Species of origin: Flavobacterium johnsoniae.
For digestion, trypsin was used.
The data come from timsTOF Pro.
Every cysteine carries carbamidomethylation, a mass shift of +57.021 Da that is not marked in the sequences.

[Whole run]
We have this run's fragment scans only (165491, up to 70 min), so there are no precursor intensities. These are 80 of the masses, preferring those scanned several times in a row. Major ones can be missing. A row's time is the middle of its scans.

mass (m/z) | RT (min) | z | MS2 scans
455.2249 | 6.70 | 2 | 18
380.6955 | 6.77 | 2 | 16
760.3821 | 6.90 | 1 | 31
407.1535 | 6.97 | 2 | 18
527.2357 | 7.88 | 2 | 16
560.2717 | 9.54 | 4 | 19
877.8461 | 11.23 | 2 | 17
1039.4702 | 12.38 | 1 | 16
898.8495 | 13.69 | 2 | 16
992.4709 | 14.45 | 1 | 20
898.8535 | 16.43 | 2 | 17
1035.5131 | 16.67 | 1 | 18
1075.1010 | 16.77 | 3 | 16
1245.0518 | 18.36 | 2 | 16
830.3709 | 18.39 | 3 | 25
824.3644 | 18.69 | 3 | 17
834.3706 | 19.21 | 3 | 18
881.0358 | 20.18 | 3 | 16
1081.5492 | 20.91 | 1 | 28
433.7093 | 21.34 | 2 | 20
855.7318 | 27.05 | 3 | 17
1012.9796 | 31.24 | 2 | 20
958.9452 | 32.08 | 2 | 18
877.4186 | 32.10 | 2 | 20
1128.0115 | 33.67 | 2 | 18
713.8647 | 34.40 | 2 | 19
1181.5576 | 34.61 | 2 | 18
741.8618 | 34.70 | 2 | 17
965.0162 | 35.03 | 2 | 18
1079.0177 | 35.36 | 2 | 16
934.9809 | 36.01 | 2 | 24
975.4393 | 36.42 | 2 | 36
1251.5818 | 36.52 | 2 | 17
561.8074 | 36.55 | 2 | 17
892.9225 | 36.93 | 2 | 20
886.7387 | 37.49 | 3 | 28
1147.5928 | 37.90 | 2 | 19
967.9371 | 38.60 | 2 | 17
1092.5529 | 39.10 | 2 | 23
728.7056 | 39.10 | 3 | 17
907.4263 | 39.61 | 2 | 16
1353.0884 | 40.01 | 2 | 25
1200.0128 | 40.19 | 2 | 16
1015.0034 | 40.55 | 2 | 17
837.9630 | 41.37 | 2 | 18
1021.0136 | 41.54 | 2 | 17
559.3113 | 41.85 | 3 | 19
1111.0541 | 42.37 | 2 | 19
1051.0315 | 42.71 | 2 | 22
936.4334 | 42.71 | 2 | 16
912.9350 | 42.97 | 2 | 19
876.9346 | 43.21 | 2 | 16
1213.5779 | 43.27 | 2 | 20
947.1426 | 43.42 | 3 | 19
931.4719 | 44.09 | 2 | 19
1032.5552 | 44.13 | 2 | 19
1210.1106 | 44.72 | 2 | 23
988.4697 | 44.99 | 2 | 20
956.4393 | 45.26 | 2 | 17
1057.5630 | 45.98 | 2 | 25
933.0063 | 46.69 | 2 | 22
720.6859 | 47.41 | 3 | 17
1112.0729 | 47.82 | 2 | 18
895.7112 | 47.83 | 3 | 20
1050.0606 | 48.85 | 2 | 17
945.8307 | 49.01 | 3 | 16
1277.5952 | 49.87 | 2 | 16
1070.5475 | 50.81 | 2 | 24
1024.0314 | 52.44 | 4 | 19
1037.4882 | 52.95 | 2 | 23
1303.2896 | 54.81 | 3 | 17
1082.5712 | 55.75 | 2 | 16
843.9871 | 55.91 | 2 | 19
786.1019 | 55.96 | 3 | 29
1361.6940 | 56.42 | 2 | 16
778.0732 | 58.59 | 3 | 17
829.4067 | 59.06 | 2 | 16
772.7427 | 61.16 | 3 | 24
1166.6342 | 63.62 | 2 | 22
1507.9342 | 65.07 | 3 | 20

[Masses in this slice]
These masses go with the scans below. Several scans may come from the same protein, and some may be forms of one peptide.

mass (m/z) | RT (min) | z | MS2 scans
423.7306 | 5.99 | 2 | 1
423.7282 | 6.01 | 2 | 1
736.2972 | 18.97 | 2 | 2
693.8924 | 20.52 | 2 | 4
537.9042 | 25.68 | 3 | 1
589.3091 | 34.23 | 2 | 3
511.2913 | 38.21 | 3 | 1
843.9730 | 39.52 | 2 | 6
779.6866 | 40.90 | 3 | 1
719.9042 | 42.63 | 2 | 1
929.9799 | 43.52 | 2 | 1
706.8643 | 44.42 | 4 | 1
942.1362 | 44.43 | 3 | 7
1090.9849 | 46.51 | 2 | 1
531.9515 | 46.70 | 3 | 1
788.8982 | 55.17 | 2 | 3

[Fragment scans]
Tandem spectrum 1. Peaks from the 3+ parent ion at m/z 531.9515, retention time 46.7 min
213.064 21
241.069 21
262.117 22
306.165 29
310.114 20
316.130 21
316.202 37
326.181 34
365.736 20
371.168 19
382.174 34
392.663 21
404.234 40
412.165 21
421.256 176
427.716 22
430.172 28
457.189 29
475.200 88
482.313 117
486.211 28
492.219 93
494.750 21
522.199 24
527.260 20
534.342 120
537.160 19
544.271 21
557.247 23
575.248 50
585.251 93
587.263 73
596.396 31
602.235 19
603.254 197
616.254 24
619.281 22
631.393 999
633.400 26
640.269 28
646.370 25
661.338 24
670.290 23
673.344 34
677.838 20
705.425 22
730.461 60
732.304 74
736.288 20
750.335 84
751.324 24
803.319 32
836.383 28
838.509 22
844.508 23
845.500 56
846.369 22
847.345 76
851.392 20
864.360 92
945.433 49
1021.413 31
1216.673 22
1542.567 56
First choice: QMTGGQFNVPIVFR
Certainty: very likely
Peaks accounted for: 316.202 y5++; 365.736 y6++; 404.234 y3-NH3+; 421.256 y3+; 457.189 b5-H2O+; 475.200 b5+; 534.342 y4+; 585.251 b6-H2O+; 603.254 b6+; 631.393 y5+; 730.461 y6+; 732.304 b7-H2O+; 750.335 b7+; 844.508 y7+; 846.369 b8-H2O+; 847.345 b8-NH3+; 864.360 b8+; 945.433 b9-H2O+

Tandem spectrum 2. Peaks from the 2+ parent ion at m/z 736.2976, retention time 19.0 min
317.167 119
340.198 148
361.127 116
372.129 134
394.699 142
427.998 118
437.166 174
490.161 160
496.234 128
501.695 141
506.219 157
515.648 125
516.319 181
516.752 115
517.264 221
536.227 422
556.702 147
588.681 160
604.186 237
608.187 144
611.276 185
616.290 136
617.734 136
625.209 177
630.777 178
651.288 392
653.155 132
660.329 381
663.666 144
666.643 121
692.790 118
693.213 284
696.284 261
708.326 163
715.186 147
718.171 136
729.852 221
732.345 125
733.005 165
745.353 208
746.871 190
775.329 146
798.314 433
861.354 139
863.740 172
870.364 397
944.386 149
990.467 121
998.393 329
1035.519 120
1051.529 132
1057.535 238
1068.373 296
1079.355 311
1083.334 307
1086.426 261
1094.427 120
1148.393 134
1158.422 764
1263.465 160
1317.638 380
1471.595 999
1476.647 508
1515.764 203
First choice: EAICEAM[+15.9949]SEEMR
Certainty: very likely
Peaks accounted for: 651.288 y5+; 798.314 y6+; 998.393 y8+; 1094.427 y9-CH4SO+; 1158.422 y9+; 1471.595 parent+

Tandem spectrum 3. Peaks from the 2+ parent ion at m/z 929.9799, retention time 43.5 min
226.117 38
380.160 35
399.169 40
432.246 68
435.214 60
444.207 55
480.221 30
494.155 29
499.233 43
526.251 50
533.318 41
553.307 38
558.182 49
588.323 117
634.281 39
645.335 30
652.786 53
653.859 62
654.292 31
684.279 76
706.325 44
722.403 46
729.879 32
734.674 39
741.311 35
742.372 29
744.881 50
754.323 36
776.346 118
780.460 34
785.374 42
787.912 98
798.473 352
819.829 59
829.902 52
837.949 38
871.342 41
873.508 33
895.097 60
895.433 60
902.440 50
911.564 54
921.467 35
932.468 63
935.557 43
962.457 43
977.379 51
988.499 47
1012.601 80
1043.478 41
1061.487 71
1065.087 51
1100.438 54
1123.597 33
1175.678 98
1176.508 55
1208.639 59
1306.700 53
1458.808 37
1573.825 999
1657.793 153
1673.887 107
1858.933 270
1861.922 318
First choice: GEVPDGEYTIPLGVADVK
Certainty: very likely
Peaks accounted for: 432.246 y4+; 684.279 b7+; 729.879 y14-H2O++; 780.460 y8-H2O+; 798.473 y8+; 911.564 y9+; 921.467 parent-NH3++; 1012.601 y10+; 1043.478 b10-H2O+; 1061.487 b10+; 1175.678 y11+; 1573.825 y15+

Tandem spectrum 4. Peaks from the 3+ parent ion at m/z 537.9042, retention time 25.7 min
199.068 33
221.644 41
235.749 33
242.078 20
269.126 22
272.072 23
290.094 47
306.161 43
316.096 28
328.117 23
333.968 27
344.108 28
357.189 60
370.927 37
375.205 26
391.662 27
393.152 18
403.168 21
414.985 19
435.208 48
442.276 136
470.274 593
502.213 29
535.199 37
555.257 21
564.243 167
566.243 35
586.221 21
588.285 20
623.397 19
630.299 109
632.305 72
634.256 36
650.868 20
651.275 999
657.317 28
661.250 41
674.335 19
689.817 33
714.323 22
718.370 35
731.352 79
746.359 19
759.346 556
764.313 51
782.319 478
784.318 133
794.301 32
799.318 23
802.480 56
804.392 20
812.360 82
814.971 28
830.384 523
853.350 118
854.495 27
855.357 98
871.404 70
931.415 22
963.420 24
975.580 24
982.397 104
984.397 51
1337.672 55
First choice: REAICEAMSEEMR
Certainty: near certain
Peaks accounted for: 269.126 b2-NH3+; 306.161 y2+; 357.189 b3+; 391.662 y6++; 403.168 int. ICE; 435.208 y3+; 442.276 a4+; 470.274 b4+; 564.243 y4+; 630.299 b5+; 634.256 y5-NH3+; 651.275 y5+; 731.352 a6+; 759.346 b6+; 764.313 y6-H2O+; 782.319 y6+; 812.360 b7-H2O+; 830.384 b7+; 853.350 y7+; 982.397 y8+

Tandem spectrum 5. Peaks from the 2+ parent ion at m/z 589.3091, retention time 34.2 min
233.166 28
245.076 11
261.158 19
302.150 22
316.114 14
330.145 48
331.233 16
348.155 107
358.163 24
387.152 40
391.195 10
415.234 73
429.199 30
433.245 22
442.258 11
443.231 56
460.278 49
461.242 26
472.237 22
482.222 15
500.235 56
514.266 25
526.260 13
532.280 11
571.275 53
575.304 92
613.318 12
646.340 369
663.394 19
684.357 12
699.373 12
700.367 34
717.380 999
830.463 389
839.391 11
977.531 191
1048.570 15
First choice: EAFIAADELAK
Certainty: near certain
Peaks accounted for: 233.166 int. FI-CO; 245.076 int. DE; 261.158 int. FI; 316.114 int. ADE; 330.145 b3-H2O+; 331.233 y3+; 348.155 b3+; 358.163 int. DEL; 387.152 int. AADE; 429.199 int. ADEL; 433.245 a4+; 443.231 b4-H2O+; 460.278 y4+; 461.242 b4+; 514.266 b5-H2O+; 532.280 b5+; 575.304 y5+; 646.340 y6+; 699.373 y7-H2O+; 717.380 y7+; 830.463 y8+; 977.531 y9+; 1048.570 y10+

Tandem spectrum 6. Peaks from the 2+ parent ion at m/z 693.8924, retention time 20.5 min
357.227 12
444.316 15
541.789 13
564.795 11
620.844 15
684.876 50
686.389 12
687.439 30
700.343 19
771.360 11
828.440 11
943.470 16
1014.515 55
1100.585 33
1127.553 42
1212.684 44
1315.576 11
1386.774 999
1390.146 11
First choice: TVRPMDKDAILK
Certainty: near certain
Peaks accounted for: 357.227 b3+; 444.316 y4+; 620.844 b11++; 684.876 parent-H2O++; 687.439 y6+; 700.343 b6+; 828.440 b7+; 943.470 b8+; 1014.515 b9+; 1386.774 parent+

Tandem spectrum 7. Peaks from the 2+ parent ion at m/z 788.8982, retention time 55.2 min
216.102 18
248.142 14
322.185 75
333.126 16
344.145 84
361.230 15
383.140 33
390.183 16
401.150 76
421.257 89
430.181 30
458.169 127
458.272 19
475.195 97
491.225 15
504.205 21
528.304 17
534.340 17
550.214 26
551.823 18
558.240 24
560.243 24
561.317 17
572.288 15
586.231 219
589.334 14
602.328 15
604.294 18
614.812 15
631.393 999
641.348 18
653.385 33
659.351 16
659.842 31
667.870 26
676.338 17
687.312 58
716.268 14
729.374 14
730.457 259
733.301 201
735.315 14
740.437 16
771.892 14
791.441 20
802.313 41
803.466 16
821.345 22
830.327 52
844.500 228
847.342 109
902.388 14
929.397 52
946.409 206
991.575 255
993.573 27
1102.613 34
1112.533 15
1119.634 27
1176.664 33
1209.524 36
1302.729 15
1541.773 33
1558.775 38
Relative to scan 1, the neutral mass is about 17.05 Da lighter. Recurring here: that scan's y3+, y4+, y5+, y6+ and y7+. Moved by the same mass: scan 1's b7+ to 733.301.
First choice: [-17.0265]-QMTGGQFNVPIVFR
Certainty: near certain
Peaks accounted for: 322.185 y2+; 383.140 b4-H2O+; 401.150 b4+; 421.257 y3+; 458.169 b5+; 534.340 y4+; 586.231 b6+; 631.393 y5+; 659.351 y12-NH3++; 667.870 y12++; 716.268 b7-NH3+; 730.457 y6+; 733.301 b7+; 830.327 b8-NH3+; 844.500 y7+; 847.342 b8+; 946.409 b9+; 991.575 y8+; 1102.613 y9-NH3+; 1119.634 y9+; 1176.664 y10+

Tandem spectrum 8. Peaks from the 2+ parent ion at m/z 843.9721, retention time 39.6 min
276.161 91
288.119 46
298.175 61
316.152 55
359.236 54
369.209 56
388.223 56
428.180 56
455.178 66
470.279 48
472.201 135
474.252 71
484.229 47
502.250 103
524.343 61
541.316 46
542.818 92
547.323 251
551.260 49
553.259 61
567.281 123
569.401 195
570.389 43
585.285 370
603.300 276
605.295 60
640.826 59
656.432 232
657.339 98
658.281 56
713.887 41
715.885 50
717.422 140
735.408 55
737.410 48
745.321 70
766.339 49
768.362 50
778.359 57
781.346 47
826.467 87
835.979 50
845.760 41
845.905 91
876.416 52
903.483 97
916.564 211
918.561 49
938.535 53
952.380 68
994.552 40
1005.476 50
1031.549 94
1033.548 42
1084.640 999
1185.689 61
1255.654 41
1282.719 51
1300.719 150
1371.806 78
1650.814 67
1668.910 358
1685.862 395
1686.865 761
First choice: ITTADTPAPYSPVLLK
Certainty: very likely
Peaks accounted for: 288.119 int. TAD; 298.175 b3-H2O+; 369.209 b4-H2O+; 474.252 a5+; 502.250 b5+; 542.818 y10++; 569.401 y5+; 585.285 b6-H2O+; 603.300 b6+; 656.432 y6+; 916.564 y8+; 1084.640 y10+; 1185.689 y11+; 1282.719 y12-H2O+; 1300.719 y12+

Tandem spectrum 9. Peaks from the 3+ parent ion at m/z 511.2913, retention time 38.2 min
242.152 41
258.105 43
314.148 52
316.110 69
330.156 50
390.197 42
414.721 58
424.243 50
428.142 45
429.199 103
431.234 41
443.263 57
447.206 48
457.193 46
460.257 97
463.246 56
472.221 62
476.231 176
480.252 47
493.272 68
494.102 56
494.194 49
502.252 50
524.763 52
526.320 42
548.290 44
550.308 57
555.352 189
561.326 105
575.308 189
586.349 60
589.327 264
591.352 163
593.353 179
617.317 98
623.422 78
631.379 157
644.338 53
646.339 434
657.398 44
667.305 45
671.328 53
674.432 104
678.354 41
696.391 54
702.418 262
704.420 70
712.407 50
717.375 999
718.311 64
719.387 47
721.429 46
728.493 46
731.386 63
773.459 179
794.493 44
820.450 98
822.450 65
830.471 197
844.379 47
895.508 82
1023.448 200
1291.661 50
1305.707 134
Against scan 5, the neutral mass is about 354.25 Da heavier. Recurring here: scan 5's y5+, y6+, y7+ and y8+. Shifted by that mass: that scan's b3+ to 702.418 (b6+ here).
First choice: IIKEAFIAADELAK
Certainty: very likely
Peaks accounted for: 429.199 int. ADEL; 555.352 b5+; 575.308 y5+; 644.338 y12-H2O++; 646.339 y6+; 702.418 b6+; 717.375 y7+; 830.471 y8+; 1305.707 y12+

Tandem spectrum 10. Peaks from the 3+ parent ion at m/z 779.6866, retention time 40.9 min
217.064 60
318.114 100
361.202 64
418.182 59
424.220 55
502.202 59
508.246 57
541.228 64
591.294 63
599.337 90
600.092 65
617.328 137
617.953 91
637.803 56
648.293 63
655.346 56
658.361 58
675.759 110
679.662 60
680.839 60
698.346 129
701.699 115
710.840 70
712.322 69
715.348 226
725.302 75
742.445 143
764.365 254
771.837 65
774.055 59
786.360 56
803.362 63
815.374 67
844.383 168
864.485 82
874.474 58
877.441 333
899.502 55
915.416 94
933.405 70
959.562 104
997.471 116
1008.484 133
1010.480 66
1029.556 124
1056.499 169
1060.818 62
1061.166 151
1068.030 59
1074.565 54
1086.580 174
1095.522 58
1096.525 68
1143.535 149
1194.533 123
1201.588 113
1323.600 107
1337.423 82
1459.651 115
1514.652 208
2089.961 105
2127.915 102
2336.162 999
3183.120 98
First choice: RDESIYLMGEEVAEYNGAYK
Certainty: very likely
Peaks accounted for: 318.114 int. MGE; 715.348 y6+; 764.365 b6+; 803.362 b14-NH3++; 844.383 y7+; 877.441 b7+; 915.416 y8+; 997.471 y9-NH3+; 1008.484 b8+; 1143.535 y10+; 1194.533 b10+; 1323.600 b11+

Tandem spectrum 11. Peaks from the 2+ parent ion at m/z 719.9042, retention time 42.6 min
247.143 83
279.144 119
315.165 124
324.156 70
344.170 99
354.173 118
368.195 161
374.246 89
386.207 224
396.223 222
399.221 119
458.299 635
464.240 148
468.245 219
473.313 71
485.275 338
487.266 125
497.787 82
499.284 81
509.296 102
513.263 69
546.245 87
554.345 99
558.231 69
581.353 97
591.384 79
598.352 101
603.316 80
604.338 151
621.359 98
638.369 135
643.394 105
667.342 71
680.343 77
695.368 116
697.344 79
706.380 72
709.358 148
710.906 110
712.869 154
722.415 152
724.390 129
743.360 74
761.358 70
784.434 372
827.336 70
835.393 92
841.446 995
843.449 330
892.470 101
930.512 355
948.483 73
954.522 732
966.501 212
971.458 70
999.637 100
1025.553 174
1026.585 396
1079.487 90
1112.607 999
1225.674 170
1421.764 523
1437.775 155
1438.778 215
First choice: VNLSAIGYYPLTK
Certainty: near certain
Peaks accounted for: 315.165 int. NLS; 396.223 b4-H2O+; 458.299 y4+; 468.245 b5-NH3+; 485.275 b5+; 598.352 b6+; 604.338 y5-NH3+; 621.359 y5+; 710.906 parent-H2O++; 784.434 y6+; 841.446 y7+; 954.522 y8+; 1025.553 y9+; 1112.607 y10+; 1225.674 y11+

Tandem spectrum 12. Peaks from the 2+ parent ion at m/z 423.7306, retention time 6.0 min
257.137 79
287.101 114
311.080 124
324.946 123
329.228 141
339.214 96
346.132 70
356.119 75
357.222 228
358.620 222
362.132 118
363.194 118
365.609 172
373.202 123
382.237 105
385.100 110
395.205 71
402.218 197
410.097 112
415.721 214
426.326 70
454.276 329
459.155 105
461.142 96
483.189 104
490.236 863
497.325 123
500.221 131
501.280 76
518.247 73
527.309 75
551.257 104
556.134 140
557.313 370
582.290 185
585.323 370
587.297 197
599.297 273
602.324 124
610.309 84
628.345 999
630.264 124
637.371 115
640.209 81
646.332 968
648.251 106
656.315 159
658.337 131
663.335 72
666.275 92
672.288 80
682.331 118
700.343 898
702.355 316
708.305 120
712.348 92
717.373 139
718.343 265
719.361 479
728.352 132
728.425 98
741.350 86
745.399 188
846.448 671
First choice: TVRPMDK
Certainty: near certain
Peaks accounted for: 329.228 a3+; 339.214 b3-H2O+; 357.222 b3+; 373.202 y6++; 454.276 b4+; 490.236 y4+; 585.323 b5+; 646.332 y5+; 682.331 b6-H2O+; 700.343 b6+; 745.399 y6+; 846.448 parent+

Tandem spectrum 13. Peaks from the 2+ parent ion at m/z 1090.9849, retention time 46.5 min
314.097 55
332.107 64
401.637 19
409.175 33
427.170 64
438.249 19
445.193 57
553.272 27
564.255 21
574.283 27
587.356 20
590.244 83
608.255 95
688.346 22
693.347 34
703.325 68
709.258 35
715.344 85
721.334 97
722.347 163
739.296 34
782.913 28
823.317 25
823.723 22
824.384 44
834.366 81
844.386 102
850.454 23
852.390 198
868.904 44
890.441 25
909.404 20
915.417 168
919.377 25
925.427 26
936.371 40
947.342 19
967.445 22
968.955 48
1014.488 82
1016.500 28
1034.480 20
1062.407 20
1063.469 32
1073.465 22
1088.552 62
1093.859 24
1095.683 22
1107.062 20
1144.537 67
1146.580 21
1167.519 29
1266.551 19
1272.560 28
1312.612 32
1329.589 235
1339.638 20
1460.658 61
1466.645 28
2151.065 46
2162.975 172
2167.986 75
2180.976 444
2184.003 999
Relative to scan 10, this peptide measures about 156.08 Da lighter. Recurring here: scan 10's y6+, y7+ and y8+. Shifted by that mass: scan 10's b8+ to 852.390 (b7+ here).
First choice: DESIYLMGEEVAEYNGAYK
Certainty: near certain
Peaks accounted for: 314.097 b3-H2O+; 332.107 b3+; 445.193 b4+; 590.244 b5-H2O+; 608.255 b5+; 693.347 a6+; 703.325 b6-H2O+; 715.344 y6+; 721.334 b6+; 824.384 a7+; 834.366 b7-H2O+; 844.386 y7+; 852.390 b7+; 868.904 y15++; 909.404 b8+; 915.417 y8+; 925.427 y16++; 968.955 y17++; 1014.488 y9+; 1266.551 b11+; 1272.560 y11+; 1329.589 y12+; 1460.658 y13+; 1466.645 b13+; 2180.976 parent+

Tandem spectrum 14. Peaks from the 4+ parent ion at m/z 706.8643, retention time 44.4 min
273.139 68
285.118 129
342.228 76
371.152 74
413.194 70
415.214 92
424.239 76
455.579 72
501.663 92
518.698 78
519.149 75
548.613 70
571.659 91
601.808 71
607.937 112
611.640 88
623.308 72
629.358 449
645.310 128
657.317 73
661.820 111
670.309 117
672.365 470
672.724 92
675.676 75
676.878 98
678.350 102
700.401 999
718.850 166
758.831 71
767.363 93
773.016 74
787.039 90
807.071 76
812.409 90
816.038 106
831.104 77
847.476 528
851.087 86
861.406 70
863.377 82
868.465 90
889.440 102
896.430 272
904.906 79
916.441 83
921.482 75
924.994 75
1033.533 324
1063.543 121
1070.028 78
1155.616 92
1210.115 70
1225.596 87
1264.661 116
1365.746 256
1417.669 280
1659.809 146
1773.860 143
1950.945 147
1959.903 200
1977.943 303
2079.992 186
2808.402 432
First choice: GPTASAGQLGATHSQALENWFANTPGLK
Certainty: toss-up
Peaks accounted for: 424.239 y8++; 629.358 y6+; 670.309 b8+; 700.401 y7+; 847.476 y8+; 896.430 b19++; 1033.533 y9+; 1417.669 b16-H2O+; 1659.809 b18-H2O+; 1773.860 b19-H2O+; 1959.903 b20-H2O+; 1977.943 b20+

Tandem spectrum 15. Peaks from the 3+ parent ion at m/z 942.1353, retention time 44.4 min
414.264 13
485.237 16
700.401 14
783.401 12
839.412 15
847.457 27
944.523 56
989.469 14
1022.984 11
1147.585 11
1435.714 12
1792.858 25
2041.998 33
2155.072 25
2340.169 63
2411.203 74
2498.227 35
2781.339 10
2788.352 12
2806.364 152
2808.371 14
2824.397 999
First choice: GPTASAGQLGATHSQALENWFANTPGLK
Certainty: very likely
Peaks accounted for: 414.264 y4+; 485.237 b6+; 700.401 y7+; 783.401 b9+; 839.412 b18++; 847.457 y8+; 989.469 b20++; 1147.585 y10+; 1435.714 b16+; 2041.998 y19+; 2155.072 y20+; 2340.169 y22+; 2411.203 y23+; 2498.227 y24+; 2824.397 parent+

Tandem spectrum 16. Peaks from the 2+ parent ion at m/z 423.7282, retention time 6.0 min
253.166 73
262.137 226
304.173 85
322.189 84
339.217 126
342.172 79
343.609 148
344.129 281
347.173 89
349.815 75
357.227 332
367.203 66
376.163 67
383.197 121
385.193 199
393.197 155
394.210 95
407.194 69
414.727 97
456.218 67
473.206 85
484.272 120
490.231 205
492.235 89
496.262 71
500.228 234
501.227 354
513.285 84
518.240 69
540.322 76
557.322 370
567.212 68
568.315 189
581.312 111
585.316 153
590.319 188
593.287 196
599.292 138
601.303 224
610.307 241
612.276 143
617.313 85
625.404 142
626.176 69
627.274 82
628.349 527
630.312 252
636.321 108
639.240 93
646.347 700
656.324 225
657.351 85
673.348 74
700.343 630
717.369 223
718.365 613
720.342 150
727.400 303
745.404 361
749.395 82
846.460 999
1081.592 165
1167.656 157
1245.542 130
The same precursor as scan 12 and at about the same time. Shared peaks include that scan's b3+, b5+, b6+, y4+, y5+ and y6+.
First choice: TVRPMDK
Certainty: very likely
Peaks accounted for: 262.137 y2+; 339.217 b3-H2O+; 344.129 int. PMD; 357.227 b3+; 414.727 parent-H2O++; 473.206 y4-NH3+; 484.272 int. VRPM; 490.231 y4+; 500.228 int. RPMD; 557.322 a5+; 585.316 b5+; 646.347 y5+; 700.343 b6+; 727.400 y6-H2O+; 745.404 y6+

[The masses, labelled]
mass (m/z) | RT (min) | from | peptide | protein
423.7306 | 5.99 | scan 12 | TVRPMDK | Pyruvate dehydrogenase E1 component beta subunit (A0A1B2TXN7)
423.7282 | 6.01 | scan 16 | TVRPMDK | Pyruvate dehydrogenase E1 component beta subunit (A0A1B2TXN7)
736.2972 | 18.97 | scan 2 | EAICEAM[+15.9949]SEEMR | Pyruvate dehydrogenase E1 component beta subunit (A0A1B2TXN7)
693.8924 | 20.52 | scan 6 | TVRPMDKDAILK | Pyruvate dehydrogenase E1 component beta subunit (A0A1B2TXN7)
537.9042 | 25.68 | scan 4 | REAICEAMSEEMR | Pyruvate dehydrogenase E1 component beta subunit (A0A1B2TXN7)
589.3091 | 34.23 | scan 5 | EAFIAADELAK | Pyruvate dehydrogenase E1 component beta subunit (A0A1B2TXN7)
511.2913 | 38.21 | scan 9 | IIKEAFIAADELAK | Pyruvate dehydrogenase E1 component beta subunit (A0A1B2TXN7)
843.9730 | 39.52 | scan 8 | ITTADTPAPYSPVLLK | Pyruvate dehydrogenase E1 component beta subunit (A0A1B2TXN7)
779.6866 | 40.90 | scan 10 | RDESIYLMGEEVAEYNGAYK | Pyruvate dehydrogenase E1 component beta subunit (A0A1B2TXN7)
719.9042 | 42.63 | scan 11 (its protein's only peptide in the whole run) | VNLSAIGYYPLTK | Surface antigen (A0A1M5HBN5) (rests on one peptide)
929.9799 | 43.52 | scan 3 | GEVPDGEYTIPLGVADVK | Pyruvate dehydrogenase E1 component beta subunit (A0A1B2TXN7)
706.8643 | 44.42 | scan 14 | GPTASAGQLGATHSQALENWFANTPGLK (uncertain) | Pyruvate dehydrogenase E1 component beta subunit (A0A1B2TXN7), if the peptide is right
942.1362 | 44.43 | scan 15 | GPTASAGQLGATHSQALENWFANTPGLK | Pyruvate dehydrogenase E1 component beta subunit (A0A1B2TXN7)
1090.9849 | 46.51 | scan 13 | DESIYLMGEEVAEYNGAYK | Pyruvate dehydrogenase E1 component beta subunit (A0A1B2TXN7)
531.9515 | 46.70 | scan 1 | QMTGGQFNVPIVFR | Pyruvate dehydrogenase E1 component beta subunit (A0A1B2TXN7)
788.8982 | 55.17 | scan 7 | [-17.0265]-QMTGGQFNVPIVFR | Pyruvate dehydrogenase E1 component beta subunit (A0A1B2TXN7)

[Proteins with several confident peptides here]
- Scans 1, 2, 3, 4, 5, 6, 7, 8, 9, 10, 12, 13, 15 and 16: 12 peptides of Pyruvate dehydrogenase E1 component beta subunit (SAMN05444388_101466, A0A1B2TXN7). These scans cover residues 7-39, 103-144, 181-198, 212-225, 237-248 and 291-306 of its 325 residues. Scan 14 may belong here too.